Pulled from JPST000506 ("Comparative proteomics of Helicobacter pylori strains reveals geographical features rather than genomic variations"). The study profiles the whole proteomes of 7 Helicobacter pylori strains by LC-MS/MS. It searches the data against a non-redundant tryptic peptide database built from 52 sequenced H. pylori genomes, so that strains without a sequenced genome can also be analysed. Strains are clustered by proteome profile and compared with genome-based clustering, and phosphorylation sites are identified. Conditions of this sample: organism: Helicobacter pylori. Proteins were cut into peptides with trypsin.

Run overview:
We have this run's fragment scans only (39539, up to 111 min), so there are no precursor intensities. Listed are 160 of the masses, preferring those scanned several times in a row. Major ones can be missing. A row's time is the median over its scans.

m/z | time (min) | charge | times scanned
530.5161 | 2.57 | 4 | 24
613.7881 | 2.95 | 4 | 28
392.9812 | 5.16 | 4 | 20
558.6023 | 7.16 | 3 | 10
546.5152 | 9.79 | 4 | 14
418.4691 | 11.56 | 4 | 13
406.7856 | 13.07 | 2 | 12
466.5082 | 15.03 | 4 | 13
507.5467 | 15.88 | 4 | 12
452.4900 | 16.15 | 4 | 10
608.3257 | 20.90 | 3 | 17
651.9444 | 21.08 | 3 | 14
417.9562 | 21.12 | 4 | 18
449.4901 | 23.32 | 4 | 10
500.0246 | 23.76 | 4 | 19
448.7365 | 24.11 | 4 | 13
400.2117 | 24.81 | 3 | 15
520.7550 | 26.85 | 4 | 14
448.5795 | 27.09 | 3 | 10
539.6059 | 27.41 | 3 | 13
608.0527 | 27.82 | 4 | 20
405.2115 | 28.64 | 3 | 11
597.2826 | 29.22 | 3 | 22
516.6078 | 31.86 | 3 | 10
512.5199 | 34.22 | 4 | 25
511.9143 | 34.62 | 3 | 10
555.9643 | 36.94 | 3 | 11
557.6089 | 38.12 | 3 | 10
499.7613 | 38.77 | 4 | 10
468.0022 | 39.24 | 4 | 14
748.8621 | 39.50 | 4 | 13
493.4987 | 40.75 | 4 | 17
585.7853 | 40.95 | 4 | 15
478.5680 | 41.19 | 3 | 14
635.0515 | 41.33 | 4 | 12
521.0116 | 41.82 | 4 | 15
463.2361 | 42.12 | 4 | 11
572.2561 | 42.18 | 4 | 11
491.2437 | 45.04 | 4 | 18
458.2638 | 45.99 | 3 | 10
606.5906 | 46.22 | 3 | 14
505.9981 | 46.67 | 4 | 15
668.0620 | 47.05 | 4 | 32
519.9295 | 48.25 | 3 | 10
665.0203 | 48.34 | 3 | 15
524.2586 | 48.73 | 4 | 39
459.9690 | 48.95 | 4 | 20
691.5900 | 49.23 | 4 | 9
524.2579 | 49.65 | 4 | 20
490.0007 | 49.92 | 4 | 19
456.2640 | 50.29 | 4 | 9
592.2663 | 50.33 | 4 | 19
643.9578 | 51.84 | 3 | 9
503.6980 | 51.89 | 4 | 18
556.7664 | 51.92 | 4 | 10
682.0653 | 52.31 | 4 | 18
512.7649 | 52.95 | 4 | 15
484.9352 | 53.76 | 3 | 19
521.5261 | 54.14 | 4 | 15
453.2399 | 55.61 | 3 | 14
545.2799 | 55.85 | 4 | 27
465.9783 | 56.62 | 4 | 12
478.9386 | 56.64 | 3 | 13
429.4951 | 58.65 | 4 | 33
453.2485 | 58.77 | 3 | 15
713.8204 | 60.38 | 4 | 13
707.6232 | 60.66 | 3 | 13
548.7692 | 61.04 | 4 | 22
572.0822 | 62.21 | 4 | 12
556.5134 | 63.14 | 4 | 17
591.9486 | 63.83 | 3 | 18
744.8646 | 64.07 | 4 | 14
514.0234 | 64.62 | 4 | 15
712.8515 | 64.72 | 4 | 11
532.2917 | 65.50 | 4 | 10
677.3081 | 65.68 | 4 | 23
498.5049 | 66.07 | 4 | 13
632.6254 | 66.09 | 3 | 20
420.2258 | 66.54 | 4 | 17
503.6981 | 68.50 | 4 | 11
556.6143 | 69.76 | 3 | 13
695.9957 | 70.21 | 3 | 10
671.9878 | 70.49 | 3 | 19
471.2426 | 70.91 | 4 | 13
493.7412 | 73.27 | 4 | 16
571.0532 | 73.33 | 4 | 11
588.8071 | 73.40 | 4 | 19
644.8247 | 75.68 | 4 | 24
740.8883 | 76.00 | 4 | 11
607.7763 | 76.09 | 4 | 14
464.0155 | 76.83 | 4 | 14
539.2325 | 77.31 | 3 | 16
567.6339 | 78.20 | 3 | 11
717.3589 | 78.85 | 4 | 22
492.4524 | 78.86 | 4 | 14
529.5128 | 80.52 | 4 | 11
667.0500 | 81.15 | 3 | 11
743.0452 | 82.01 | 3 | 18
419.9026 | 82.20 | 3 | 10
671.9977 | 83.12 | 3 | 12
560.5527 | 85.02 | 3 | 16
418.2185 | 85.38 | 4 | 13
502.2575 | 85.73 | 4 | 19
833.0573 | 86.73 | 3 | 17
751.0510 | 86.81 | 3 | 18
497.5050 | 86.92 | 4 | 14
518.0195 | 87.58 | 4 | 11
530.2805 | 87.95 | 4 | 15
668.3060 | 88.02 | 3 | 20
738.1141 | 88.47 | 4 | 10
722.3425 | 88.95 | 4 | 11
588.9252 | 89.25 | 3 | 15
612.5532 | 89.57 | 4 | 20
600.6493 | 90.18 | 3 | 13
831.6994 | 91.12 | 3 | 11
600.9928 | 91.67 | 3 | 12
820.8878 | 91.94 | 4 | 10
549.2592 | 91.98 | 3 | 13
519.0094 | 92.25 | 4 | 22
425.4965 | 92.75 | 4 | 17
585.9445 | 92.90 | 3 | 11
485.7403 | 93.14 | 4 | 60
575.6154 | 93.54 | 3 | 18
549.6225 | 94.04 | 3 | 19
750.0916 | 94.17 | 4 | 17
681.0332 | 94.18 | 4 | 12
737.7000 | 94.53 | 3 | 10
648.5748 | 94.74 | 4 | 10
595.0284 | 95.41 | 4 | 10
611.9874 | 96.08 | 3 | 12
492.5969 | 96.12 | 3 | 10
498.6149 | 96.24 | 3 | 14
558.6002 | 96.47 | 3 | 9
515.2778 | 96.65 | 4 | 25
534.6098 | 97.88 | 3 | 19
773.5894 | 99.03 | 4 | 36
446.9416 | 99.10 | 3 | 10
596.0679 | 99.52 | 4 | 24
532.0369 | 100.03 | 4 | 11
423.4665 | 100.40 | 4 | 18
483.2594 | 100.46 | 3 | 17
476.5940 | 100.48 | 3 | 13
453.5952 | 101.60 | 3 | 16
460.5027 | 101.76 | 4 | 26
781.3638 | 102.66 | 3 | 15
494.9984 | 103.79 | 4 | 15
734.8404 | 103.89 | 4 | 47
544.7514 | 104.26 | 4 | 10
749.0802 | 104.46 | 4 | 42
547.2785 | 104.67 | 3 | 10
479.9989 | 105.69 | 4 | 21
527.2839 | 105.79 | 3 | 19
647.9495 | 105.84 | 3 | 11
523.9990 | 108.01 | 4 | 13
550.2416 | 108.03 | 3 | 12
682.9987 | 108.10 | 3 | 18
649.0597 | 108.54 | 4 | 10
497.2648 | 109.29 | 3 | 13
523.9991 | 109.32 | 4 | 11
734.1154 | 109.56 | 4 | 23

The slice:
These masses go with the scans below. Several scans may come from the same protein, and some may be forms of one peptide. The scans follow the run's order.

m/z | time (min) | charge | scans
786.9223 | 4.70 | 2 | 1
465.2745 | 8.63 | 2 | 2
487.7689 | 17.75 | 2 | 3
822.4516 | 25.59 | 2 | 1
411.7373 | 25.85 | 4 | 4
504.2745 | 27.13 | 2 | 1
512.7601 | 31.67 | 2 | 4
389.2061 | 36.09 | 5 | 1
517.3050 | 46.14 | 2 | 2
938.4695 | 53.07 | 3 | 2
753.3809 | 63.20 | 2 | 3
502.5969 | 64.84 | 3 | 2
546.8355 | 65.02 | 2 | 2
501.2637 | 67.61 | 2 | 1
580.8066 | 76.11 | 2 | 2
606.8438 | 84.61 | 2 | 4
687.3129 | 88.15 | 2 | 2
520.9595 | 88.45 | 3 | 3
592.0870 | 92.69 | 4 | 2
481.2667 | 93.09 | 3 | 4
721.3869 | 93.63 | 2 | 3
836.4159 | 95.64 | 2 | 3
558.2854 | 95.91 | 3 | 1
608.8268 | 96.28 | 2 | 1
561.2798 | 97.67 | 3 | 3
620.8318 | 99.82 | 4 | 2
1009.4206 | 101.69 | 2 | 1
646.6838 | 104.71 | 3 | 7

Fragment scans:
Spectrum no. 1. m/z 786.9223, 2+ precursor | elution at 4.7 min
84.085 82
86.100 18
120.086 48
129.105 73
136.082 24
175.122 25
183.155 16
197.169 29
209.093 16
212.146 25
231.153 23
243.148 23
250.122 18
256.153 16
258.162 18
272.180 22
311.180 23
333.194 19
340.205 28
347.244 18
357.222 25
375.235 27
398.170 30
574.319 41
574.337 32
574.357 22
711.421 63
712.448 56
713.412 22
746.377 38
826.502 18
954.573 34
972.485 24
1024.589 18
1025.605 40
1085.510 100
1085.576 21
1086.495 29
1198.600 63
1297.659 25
Ion assignments: 175.12: y1 | 333.19: y3 | 574.34: y6 | 746.38: y8 | 1085.51: y12 | 1198.60: y13 | 1297.66: y14 | 375.24: b3 | 258.16: b2-H2O | 357.22: b3-H2O | 347.24: a3 | 398.17: int(PQGD) | 1086.50: y12 M+1
Putative peptide: KFVIGGPQGDAGLTGR
Conf.: strong

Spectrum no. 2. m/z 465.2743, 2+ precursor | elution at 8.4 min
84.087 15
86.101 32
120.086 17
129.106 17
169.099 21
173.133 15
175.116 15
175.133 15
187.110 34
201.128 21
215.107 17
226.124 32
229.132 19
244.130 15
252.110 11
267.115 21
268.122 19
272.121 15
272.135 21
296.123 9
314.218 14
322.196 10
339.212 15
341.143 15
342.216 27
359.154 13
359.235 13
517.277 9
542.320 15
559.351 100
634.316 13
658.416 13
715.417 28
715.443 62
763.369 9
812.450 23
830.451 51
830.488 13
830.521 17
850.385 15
Ion assignments: 175.12: y1 | 359.24: y3 | 559.35: y5 | 658.42: y6 | 715.44: y7 | 830.45: y8 | 272.12: b3 | 229.13: y2-NH3 | 342.22: y3-NH3 | 542.32: y5-NH3 | 812.45: y8-H2O | 187.11: a2 | 244.13: a3 | 359.15: int(DGVS)
Putative peptide: VDGVSLLAR
Conf.: very strong

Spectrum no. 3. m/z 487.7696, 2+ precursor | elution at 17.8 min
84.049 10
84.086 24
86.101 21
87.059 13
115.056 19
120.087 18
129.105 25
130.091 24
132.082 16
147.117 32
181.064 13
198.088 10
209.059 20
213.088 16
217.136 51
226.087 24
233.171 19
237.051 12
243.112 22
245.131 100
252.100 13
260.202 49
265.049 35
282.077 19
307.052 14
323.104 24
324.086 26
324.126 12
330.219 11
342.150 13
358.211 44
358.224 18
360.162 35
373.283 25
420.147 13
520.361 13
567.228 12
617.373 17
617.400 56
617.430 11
Ion assignments: 147.12: y1 | 260.20: y2 | 373.28: y3 | 520.36: y4 | 617.40: y5 | 243.11: b2 | 129.11: y1-H2O | 130.09: y1-NH3 | 358.21: y6-NH3++ | 226.09: b2-NH3 | 87.06: a1 | 358.22: int(PFI) | 360.16: int(DPF)
Putative peptide: NQDPFILK
Conf.: very strong

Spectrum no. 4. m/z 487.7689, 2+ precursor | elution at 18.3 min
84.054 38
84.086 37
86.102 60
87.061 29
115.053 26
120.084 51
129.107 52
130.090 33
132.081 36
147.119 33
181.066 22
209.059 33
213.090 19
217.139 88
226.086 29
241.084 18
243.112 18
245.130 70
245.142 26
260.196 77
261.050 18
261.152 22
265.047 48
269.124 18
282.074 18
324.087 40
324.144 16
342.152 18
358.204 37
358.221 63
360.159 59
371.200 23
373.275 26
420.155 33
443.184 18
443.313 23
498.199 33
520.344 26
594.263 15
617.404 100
Same precursor as scan 3. Recurring here: scan 3's b2, y2, y3 and y5.
Ion assignments: 260.20: y2 | 373.28: y3 | 520.34: y4 | 617.40: y5 | 243.11: b2 | 130.09: y1-NH3 | 358.20: y6-NH3++ | 226.09: b2-NH3 | 360.16: int(DPF) | 120.08: F immonium
Putative peptide: NQDPFILK
Conf.: very strong

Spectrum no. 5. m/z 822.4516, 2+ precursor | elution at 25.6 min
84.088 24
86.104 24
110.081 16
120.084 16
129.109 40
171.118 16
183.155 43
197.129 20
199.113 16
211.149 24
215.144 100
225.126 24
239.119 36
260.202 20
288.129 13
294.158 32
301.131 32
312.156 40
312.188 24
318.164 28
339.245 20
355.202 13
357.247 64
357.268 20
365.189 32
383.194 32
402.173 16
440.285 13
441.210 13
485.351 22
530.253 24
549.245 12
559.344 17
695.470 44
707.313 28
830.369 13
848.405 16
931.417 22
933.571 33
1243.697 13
Ion assignments: 260.20: y2 | 357.25: y3 | 485.35: y4 | 695.47: y6 | 933.57: y8 | 1243.70: y10 | 848.41: b7 | 225.13: b2-H2O | 312.16: b3-H2O | 383.19: b4-H2O | 530.25: b5-H2O | 830.37: b7-H2O | 931.42: b8-H2O | 215.14: a2 | 301.13: int(YH) | 312.19: int(TPL) | 402.17: int(YHT) | 440.29: int(TPLK) | 549.25: int(FYHT)
Putative peptide: EISAFYHTPLKPIK
Conf.: very strong

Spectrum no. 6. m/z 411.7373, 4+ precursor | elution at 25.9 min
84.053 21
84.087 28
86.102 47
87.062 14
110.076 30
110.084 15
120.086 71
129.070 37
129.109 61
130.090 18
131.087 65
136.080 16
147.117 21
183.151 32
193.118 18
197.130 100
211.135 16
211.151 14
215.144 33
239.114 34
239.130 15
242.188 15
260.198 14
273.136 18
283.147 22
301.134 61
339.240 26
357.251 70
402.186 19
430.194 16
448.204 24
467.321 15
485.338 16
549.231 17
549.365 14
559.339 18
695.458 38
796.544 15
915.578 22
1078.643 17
Same neutral mass as scan 5, in a different charge state and at about the same time. Recurring here: scan 5's y2, y3 and y6.
Ion assignments: 147.12: y1 | 260.20: y2 | 357.25: y3 | 485.34: y4 | 695.46: y6 | 796.54: y7 | 130.09: y1-NH3 | 242.19: y2-H2O | 339.24: y3-H2O | 915.58: y8-H2O | 1078.64: y9-H2O | 215.14: a2 | 448.20: int(FYH)
Putative peptide: EISAFYHTPLKPIK
Conf.: strong

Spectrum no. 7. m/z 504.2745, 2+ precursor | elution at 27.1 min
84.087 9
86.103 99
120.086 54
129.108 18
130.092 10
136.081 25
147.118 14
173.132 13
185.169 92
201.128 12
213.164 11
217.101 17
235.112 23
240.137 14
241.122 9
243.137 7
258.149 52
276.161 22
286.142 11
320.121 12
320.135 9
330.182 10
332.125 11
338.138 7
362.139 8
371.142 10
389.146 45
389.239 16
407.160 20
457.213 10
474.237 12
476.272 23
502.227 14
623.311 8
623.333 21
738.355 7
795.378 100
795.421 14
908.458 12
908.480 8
Ion assignments: 147.12: y1 | 276.16: y2 | 389.24: y3 | 476.27: y4 | 623.33: y5 | 738.36: y6 | 795.38: y7 | 908.48: y8 | 213.16: b2 | 258.15: y2-H2O | 185.17: a2 | 217.10: int(FS-H2O) | 235.11: int(FS) | 243.14: int(LE) | 286.14: int(IGD) | 320.12: int(GDF) | 407.16: int(GDFS)
Putative peptide: VIGDFSLEK
Conf.: very strong

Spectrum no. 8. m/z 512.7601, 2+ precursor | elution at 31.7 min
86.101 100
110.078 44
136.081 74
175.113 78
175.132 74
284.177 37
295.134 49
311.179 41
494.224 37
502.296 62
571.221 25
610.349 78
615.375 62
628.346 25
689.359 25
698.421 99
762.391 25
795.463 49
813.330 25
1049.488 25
Ion assignments: no ion series assigned
Putative peptide: no reliable match

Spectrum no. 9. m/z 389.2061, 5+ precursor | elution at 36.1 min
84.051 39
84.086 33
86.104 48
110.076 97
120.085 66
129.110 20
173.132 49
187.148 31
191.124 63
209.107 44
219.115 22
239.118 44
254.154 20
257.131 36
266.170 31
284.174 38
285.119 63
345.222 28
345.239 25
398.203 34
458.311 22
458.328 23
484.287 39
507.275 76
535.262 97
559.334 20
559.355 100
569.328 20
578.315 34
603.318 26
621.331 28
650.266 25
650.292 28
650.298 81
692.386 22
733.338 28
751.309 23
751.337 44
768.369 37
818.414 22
Ion assignments: no ion series assigned
Putative peptide: no peptide assigned

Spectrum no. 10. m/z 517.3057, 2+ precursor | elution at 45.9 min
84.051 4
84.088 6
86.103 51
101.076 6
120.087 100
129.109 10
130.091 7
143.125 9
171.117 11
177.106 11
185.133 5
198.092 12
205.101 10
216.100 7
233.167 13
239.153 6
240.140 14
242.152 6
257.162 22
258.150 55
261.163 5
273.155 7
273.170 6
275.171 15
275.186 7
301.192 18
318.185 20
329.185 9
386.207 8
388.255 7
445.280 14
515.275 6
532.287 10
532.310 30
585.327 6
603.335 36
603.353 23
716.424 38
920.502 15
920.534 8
Ion assignments: 275.17: y2 | 388.26: y3 | 445.28: y4 | 532.31: y5 | 603.35: y6 | 716.42: y7 | 920.53: y9 | 171.12: b2 | 318.19: b3 | 130.09: y1-NH3 | 257.16: y2-H2O | 258.15: y2-NH3 | 515.28: y5-NH3 | 585.33: y6-H2O | 198.09: int(ASG-H2O) | 216.10: int(ASG) | 329.19: int(LASG) | 386.21: int(SGLQ)
Putative peptide: LGFLASGLQK
Conf.: very strong

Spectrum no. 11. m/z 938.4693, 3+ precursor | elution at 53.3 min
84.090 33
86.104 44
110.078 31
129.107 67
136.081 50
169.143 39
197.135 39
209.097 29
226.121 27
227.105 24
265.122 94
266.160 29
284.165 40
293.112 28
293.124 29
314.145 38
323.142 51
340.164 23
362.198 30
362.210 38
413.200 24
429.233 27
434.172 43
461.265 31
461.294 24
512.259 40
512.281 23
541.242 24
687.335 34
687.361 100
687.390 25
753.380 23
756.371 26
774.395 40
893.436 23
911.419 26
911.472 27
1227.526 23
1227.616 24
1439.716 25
Ion assignments: 362.20: y3 | 461.27: y4 | 687.36: y6 | 774.40: y7 | 911.47: y8 | 1227.62: y11 | 1439.72: y13 | 293.11: b2 | 756.37: y7-H2O | 893.44: y8-H2O | 136.08: a1 | 265.12: a2 | 413.20: int(SPEV) | 429.23: int(DTIV)
Putative peptide: YENNKPVSIDTIVISTQHSPEVSQK
Conf.: strong

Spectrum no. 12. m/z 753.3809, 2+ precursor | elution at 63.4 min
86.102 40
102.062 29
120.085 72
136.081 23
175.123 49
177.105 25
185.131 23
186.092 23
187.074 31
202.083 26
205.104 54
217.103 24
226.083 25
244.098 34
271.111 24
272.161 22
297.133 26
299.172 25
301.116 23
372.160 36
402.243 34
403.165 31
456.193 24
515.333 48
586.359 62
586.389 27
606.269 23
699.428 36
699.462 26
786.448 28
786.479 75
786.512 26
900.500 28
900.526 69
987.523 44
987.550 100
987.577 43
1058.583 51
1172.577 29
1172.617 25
Ion assignments: 175.12: y1 | 402.24: y3 | 515.33: y4 | 586.36: y5 | 699.46: y6 | 786.48: y7 | 900.53: y8 | 987.55: y9 | 1058.58: y10 | 1172.62: y11 | 205.10: b2 | 606.27: b6 | 120.09: a1 | 177.11: a2 | 185.13: int(LA) | 187.07: int(GE) | 202.08: int(SN) | 272.16: int(SLA) | 299.17: int(ALN) | 301.12: int(GEN)
Putative peptide: FGENASNSLALNLR
Conf.: very strong

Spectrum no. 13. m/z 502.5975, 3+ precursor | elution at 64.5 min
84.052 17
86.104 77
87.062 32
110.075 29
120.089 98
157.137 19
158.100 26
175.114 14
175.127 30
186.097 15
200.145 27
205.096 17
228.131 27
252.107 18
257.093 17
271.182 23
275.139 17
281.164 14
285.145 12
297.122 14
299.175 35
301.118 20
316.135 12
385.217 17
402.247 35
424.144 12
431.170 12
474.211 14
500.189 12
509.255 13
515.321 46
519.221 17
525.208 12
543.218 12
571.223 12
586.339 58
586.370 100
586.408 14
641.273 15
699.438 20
Same neutral mass as scan 12, at another charge. The peaks in common include that scan's y3, y4 and y5.
Ion assignments: 175.11: y1 | 402.25: y3 | 515.32: y4 | 586.37: y5 | 699.44: y6 | 205.10: b2 | 519.22: b5 | 271.18: y2-NH3 | 385.22: y3-NH3 | 316.14: b3-H2O | 431.17: b4-NH3 | 299.18: int(ALN) | 301.12: int(GEN)
Putative peptide: FGENASNSLALNLR
Conf.: very strong

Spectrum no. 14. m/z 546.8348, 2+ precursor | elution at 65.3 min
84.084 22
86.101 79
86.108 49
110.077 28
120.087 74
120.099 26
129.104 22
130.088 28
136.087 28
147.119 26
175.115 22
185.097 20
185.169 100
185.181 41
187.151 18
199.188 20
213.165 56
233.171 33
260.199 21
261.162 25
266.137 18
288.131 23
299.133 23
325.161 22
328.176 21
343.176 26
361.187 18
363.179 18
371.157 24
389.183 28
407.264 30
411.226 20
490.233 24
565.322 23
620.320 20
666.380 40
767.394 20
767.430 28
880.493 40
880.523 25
Ion assignments: 260.20: y2 | 407.26: y3 | 565.32: y5 | 666.38: y6 | 767.43: y7 | 880.52: y8 | 213.17: b2 | 129.10: y1-H2O | 130.09: y1-NH3 | 185.17: a2
Putative peptide: VIITTGTFLK
Conf.: very strong

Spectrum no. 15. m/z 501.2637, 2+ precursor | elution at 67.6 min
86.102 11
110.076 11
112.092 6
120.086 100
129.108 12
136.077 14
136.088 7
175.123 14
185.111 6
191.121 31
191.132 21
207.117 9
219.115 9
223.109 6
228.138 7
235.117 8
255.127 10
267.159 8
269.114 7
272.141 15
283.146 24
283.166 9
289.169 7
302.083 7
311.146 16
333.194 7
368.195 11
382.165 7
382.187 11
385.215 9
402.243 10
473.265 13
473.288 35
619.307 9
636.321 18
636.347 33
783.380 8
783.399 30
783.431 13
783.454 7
Ion assignments: 175.12: y1 | 289.17: y2 | 402.24: y3 | 473.29: y4 | 636.35: y5 | 783.40: y6 | 219.12: b2 | 272.14: y2-NH3 | 385.22: y3-NH3 | 619.31: y5-NH3 | 191.12: a2 | 136.08: Y immonium
Putative peptide: AFFYALNR
Conf.: very strong

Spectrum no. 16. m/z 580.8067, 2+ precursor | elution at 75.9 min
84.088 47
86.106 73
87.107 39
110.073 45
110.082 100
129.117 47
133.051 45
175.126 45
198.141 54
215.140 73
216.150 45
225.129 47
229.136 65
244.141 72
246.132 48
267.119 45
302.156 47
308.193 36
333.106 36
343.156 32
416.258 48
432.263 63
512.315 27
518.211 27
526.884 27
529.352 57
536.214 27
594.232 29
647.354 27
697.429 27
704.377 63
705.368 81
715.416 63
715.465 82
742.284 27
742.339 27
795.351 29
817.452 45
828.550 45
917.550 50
Ion assignments: 175.13: y1 | 416.26: y4 | 529.35: y5 | 715.47: y7 | 828.55: y8 | 333.11: b3 | 229.14: y2-NH3 | 512.32: y5-NH3 | 697.43: y7-H2O | 129.12: R immonium
Putative peptide: GDC(cam)LSVLGIAR
Conf.: very strong

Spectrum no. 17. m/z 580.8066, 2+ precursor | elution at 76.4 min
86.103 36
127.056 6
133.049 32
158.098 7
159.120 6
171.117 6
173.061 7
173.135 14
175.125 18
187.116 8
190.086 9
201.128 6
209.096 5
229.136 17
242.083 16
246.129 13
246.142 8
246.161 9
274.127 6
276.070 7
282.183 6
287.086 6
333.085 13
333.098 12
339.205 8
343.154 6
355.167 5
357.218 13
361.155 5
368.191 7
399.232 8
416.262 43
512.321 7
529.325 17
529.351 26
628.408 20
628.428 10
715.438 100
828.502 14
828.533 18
Same precursor as scan 16. The peaks in common include that scan's y1, y4, y5 and y8.
Ion assignments: 175.13: y1 | 246.16: y2 | 416.26: y4 | 529.35: y5 | 628.41: y6 | 715.44: y7 | 828.53: y8 | 173.06: b2 | 333.09: b3 | 158.10: y1-NH3 | 229.14: y2-NH3 | 399.23: y4-NH3 | 512.32: y5-NH3 | 171.12: int(LG) | 201.13: int(LS) | 246.13: int(C(cam)L-CO) | 274.13: int(C(cam)L) | 276.07: int(DC(cam)) | 357.22: int(SVLG) | 361.16: int(C(cam)LS)
Putative peptide: GDC(cam)LSVLGIAR
Conf.: very strong

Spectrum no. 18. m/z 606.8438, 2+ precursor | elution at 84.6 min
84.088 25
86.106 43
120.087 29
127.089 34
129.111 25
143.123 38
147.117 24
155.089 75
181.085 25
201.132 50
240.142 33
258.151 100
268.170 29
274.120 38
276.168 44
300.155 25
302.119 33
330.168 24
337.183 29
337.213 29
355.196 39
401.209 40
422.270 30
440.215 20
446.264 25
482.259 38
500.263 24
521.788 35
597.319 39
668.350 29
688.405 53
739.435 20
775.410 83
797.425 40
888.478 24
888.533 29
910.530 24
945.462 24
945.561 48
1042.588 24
Ion assignments: 147.12: y1 | 276.17: y2 | 446.26: y4 | 688.41: y6 | 775.41: y7 | 888.48: y8 | 945.56: y9 | 1042.59: y10 | 521.79: y10++ | 268.17: b3 | 258.15: y2-H2O | 143.12: a2 | 300.16: int(EAV) | 330.17: int(SLE) | 355.20: int(PGLS) | 401.21: int(SLEA)
Putative peptide: GIPGLSLEAVEK
Conf.: very strong

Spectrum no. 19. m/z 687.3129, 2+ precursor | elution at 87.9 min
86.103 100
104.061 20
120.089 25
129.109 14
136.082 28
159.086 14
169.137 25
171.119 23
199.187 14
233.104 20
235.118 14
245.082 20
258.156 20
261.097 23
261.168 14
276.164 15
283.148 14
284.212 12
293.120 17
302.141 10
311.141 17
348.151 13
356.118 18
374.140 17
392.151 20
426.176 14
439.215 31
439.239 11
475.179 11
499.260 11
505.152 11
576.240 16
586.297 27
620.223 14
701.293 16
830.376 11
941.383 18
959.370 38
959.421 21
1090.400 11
Ion assignments: 276.16: y2 | 439.22: y3 | 586.30: y4 | 701.29: y5 | 830.38: y6 | 959.42: y7 | 1090.40: y8 | 171.12: b2 | 284.21: b3 | 258.16: y2-H2O | 941.38: y7-H2O | 374.14: int(EDF-H2O) | 392.15: int(EDF) | 426.18: int(DFY) | 439.24: int(FYK)
Putative peptide: LGLMEEDFYKE
Conf.: very strong

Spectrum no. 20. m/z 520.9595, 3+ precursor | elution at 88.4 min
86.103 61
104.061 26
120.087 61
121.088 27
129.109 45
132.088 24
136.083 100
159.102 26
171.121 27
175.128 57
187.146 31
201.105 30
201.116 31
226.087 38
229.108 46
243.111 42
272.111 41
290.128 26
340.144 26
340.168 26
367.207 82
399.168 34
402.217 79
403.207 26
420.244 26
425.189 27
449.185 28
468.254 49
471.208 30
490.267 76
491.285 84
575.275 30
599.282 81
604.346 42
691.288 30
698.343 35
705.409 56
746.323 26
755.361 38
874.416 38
Ion assignments: no ion series assigned
Putative peptide: no reliable match

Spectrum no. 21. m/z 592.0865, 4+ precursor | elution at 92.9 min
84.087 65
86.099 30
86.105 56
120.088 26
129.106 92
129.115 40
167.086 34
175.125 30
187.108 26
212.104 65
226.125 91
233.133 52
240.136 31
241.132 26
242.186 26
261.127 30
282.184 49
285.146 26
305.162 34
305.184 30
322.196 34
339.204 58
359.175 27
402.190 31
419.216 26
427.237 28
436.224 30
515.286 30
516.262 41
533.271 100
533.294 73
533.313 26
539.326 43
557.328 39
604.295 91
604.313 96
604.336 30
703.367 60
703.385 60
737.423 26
Ion assignments: 175.13: y1 | 322.20: y2 | 436.22: y3 | 533.29: y4 | 604.31: y5 | 703.39: y6 | 533.31: y14+++ | 187.11: b2 | 557.33: b5 | 305.16: y2-NH3 | 419.22: y3-NH3 | 516.26: y4-NH3 | 282.18: b3-H2O | 539.33: b5-H2O | 339.20: int(PQI) | 359.18: int(PNF) | 427.24: int(PNSK) | 86.10: L/I immonium | 129.12: R immonium
Putative peptide: VSIKEPNSKPQILEVVAPNFR
Conf.: moderate
Other contenders: VSVKEPNSKPQILEIVAPNFR - very weak
Different peptides fit this precursor.

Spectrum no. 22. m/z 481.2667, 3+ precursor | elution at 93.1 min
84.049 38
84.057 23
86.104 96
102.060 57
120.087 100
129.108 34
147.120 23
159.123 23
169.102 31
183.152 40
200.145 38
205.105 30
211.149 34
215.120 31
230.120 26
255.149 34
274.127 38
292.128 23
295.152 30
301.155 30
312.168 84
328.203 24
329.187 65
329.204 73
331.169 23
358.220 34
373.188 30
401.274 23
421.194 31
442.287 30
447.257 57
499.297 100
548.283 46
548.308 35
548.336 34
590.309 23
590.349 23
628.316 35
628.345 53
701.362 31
Ion assignments: 329.19: y3 | 442.29: y4 | 499.30: y5 | 628.35: y6 | 169.10: b2 | 701.36: b7 | 255.15: y2-NH3 | 312.17: y3-NH3 | 292.13: int(FSG)
Putative peptide: APLFSGQIEGIGPR
Conf.: strong

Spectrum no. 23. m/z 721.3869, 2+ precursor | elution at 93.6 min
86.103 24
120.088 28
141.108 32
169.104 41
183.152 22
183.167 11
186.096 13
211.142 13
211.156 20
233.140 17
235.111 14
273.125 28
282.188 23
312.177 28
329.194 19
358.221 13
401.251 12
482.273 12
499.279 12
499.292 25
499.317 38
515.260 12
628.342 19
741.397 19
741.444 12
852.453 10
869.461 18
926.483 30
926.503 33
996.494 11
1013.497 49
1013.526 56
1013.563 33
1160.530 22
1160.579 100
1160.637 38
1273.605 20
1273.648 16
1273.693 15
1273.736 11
Same neutral mass as scan 22, in a different charge state. Shared peaks include scan 22's b2, y3, y5 and y6.
Ion assignments: 329.19: y3 | 499.29: y5 | 628.34: y6 | 741.44: y7 | 869.46: y8 | 926.50: y9 | 1013.53: y10 | 1160.58: y11 | 1273.69: y12 | 169.10: b2 | 282.19: b3 | 312.18: y3-NH3 | 482.27: y5-NH3 | 852.45: y8-NH3 | 996.49: y10-NH3 | 926.48: b9-NH3 | 183.15: int(PL-CO) | 211.14: int(PL) | 235.11: int(FS)
Putative peptide: APLFSGQIEGIGPR
Conf.: very strong

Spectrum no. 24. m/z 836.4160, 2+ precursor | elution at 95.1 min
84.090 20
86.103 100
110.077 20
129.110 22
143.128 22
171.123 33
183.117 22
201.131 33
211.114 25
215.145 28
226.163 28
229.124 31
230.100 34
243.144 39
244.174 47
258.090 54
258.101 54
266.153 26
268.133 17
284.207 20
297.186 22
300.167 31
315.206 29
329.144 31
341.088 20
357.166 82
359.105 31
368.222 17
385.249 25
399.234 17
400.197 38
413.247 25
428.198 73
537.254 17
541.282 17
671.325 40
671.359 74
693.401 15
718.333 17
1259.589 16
Ion assignments: 244.17: y2 | 315.21: y3 | 671.36: y6 | 1259.59: y11 | 284.21: b3 | 413.25: b4 | 385.25: a4
Putative peptide: LGLEVESC(cam)IPC(cam)VAPK
Conf.: strong

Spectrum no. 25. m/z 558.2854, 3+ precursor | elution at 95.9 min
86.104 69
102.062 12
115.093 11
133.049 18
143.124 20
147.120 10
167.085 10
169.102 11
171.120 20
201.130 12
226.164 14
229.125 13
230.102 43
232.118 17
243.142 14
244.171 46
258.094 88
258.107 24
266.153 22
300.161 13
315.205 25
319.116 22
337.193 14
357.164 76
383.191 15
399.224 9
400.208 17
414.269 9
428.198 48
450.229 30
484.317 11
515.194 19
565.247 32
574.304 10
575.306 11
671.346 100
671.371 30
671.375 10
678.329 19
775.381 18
Ion assignments: 244.17: y2 | 315.21: y3 | 414.27: y4 | 574.30: y5 | 671.35: y6 | 143.12: a2 | 300.16: int(GLE) | 357.16: int(PC(cam)V) | 399.22: int(GLEV) | 428.20: int(PC(cam)VA) | 575.31: y5 M+1
Putative peptide: LGLEVESC(cam)IPC(cam)VAPK as its M+1 isotope
Conf.: strong

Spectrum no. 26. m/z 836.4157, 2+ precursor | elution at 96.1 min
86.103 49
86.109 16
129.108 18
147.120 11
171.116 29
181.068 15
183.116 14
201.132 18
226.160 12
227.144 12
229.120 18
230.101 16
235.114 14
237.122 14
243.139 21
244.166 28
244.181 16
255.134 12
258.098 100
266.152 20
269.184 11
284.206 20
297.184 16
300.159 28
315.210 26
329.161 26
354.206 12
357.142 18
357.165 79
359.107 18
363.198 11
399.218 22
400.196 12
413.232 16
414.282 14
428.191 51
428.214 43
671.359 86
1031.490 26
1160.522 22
The same precursor as scan 24. Shared peaks include scan 24's b3, y2, y3 and y6.
Ion assignments: 147.12: y1 | 244.17: y2 | 315.21: y3 | 414.28: y4 | 671.36: y6 | 1031.49: y9 | 1160.52: y10 | 171.12: b2 | 284.21: b3 | 413.23: b4 | 226.16: y2-H2O | 227.14: y2-NH3 | 300.16: int(GLE) | 357.17: int(PC(cam)V)
Putative peptide: LGLEVESC(cam)IPC(cam)VAPK
Conf.: very strong

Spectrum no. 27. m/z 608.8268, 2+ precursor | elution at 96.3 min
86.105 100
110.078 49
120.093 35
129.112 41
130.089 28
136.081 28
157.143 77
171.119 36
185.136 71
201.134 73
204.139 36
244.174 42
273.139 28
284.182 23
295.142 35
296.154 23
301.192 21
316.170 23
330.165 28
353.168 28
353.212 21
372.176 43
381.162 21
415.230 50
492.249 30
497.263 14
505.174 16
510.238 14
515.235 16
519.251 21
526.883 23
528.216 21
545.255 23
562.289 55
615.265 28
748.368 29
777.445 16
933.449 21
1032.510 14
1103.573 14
Ion assignments: 244.17: y2 | 301.19: y3 | 415.23: y4 | 562.29: y5 | 748.37: y6 | 933.45: y8 | 1032.51: y9 | 1103.57: y10 | 130.09: y1-NH3 | 545.26: y5-NH3 | 273.14: y5-NH3++
Putative peptide: IAVANWFNGPK
Conf.: very strong

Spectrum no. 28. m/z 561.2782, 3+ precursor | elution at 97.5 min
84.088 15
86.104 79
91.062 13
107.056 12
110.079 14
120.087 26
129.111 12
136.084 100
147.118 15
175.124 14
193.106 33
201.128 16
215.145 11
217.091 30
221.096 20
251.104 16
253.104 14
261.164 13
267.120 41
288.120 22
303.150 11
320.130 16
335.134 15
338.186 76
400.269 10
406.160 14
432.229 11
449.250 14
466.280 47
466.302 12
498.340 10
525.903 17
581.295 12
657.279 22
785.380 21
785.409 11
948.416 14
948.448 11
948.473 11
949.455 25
Ion assignments: 175.12: y1 | 338.19: y2 | 657.28: y5 | 129.11: R immonium
Putative peptide: KIGYTDALYGFDYR
Conf.: weak

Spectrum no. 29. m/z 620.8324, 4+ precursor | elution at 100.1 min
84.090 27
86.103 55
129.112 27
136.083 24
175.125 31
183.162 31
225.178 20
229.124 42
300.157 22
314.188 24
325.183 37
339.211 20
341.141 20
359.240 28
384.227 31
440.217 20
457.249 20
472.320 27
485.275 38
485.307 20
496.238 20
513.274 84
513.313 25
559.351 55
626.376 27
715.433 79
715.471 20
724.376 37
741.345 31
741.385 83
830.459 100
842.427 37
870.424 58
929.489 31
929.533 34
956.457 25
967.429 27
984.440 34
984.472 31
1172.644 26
Against scan 2, this peptide measures about 1550.77 Da heavier. The peaks in common include that scan's y3, y5, y7 and y8.
Ion assignments: 175.13: y1 | 359.24: y3 | 472.32: y4 | 559.35: y5 | 715.43: y7 | 830.46: y8 | 929.53: y9 | 1172.64: y11 | 384.23: b3 | 513.27: b4 | 626.38: b5 | 741.39: b6 | 870.42: b7 | 984.47: b8 | 229.12: y2-NH3 | 496.24: b4-NH3 | 724.38: b6-NH3 | 967.43: b8-NH3 | 129.11: a1 | 485.28: a4 | 842.43: a7 | 325.18: int(NPI) | 341.14: int(ENP) | 440.22: int(PIND)
Putative peptide: RLNELDENPINDKVDGVSLLAR
Conf.: very strong

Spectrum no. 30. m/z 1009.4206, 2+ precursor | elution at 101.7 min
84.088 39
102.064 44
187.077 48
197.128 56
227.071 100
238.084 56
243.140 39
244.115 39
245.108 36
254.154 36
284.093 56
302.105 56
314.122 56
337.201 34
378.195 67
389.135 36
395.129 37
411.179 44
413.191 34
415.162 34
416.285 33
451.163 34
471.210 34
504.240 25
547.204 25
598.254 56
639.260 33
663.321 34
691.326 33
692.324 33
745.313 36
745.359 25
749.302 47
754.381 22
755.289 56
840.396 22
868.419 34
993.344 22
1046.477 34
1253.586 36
Ion assignments: 378.20: y3 | 598.25: y5 | 745.31: y6 | 1046.48: y9 | 302.11: b3 | 227.07: b2-H2O | 284.09: b3-H2O
Putative peptide: EDGEIGAGDQGLMFGYAC(cam)K
Conf.: strong

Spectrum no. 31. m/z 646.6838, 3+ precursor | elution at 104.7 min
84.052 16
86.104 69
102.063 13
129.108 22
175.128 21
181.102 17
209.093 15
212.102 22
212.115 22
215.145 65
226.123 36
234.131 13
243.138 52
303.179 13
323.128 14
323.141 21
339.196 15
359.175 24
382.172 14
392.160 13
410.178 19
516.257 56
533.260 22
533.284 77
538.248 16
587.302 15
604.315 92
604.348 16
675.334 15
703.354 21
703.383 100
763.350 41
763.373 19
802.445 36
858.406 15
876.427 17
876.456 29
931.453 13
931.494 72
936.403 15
Ion assignments: 533.28: y4 | 604.32: y5 | 703.38: y6 | 802.45: y7 | 931.49: y8 | 516.26: y4-NH3 | 209.09: b2-H2O | 763.37: b7-H2O | 876.46: b8-H2O | 212.10: int(PN) | 339.20: int(PQI)
Putative peptide: EPNSKPQILEVVAPNFR
Conf.: strong

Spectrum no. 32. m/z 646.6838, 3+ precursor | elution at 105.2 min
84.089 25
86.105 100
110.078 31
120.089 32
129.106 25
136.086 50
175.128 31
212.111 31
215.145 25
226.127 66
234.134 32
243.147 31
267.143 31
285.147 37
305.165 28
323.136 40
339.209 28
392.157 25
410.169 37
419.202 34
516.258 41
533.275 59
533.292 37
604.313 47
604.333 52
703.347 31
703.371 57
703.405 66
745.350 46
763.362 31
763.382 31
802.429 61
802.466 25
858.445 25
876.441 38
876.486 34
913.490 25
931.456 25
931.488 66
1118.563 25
The same precursor as scan 31. Recurring here: scan 31's y4, y5 and y8.
Ion assignments: 533.28: y4 | 267.14: y4++ | 604.31: y5 | 802.47: y7 | 931.49: y8 | 703.37: b13++ | 305.17: y2-NH3 | 419.20: y3-NH3 | 516.26: y4-NH3 | 913.49: y8-H2O | 323.14: b3-H2O | 410.17: b4-H2O | 763.36: b7-H2O | 876.44: b8-H2O | 1118.56: b10-H2O
Putative peptide: EPNSKPQILEVVAPNFR
Conf.: strong

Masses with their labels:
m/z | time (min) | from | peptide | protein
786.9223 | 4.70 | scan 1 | KFVIGGPQGDAGLTGR | metK
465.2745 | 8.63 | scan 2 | VDGVSLLAR | mnmG
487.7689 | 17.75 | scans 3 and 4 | NQDPFILK | mnmG
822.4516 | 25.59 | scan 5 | EISAFYHTPLKPIK | pheT
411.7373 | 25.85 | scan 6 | EISAFYHTPLKPIK | pheT
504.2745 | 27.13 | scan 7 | VIGDFSLEK | pheT
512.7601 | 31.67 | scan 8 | unknown | -
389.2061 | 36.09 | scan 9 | unknown | -
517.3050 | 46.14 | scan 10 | LGFLASGLQK | pheT
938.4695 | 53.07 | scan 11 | YENNKPVSIDTIVISTQHSPEVSQK | metK
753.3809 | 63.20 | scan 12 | FGENASNSLALNLR | mnmG
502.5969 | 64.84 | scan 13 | FGENASNSLALNLR | mnmG
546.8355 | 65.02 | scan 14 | VIITTGTFLK | mnmG
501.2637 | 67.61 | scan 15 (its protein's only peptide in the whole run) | AFFYALNR | thi80 (rests on one peptide)
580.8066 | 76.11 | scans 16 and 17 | GDC(cam)LSVLGIAR | pheT
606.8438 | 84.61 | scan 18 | GIPGLSLEAVEK | mnmG
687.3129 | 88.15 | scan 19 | LGLMEEDFYKE | a variant or close relative of mnmG
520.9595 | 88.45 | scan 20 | unknown | -
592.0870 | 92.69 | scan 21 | VSIKEPNSKPQILEVVAPNFR (uncertain) | a variant or close relative of pheT, if the peptide is right
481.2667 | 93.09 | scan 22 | APLFSGQIEGIGPR | mnmG
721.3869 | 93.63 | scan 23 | APLFSGQIEGIGPR | mnmG
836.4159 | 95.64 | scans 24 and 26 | LGLEVESC(cam)IPC(cam)VAPK | pheT
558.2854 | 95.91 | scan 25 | LGLEVESC(cam)IPC(cam)VAPK as its M+1 isotope | pheT
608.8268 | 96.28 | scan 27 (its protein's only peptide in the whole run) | IAVANWFNGPK | Alpha-(1,3)-fucosyltransferase (A0ABD7CCH5) (rests on one peptide)
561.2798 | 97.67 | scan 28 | KIGYTDALYGFDYR (uncertain) | metK, if the peptide is right
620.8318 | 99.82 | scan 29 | RLNELDENPINDKVDGVSLLAR | mnmG
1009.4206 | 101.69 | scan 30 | EDGEIGAGDQGLMFGYAC(cam)K | metK
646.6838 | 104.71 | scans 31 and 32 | EPNSKPQILEVVAPNFR | pheT

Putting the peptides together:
- Scans 1, 11 and 30: 3 peptides of S-adenosylmethionine synthase (metK, P56460). These scans cover residues 111-129, 173-197 and 230-245 of its 385 residues. Scan 28 may belong here too.
- Scans 2, 3, 4, 12, 13, 14, 18, 19, 22, 23 and 29: 8 peptides of tRNA uridine 5-carboxymethylaminomethyl modification enzyme MnmG (mnmG, A0A7K1NYV0) or of its close relatives.
- Scans 5, 6, 7, 10, 16, 17, 24, 25, 26, 31 and 32: 6 peptides of Phenylalanine--tRNA ligase beta subunit (pheT, A0AAE7P5K8). These scans cover residues 28-42, 167-191, 415-431, 569-578 and 602-610 of its 764 residues. Scan 21 may belong here too.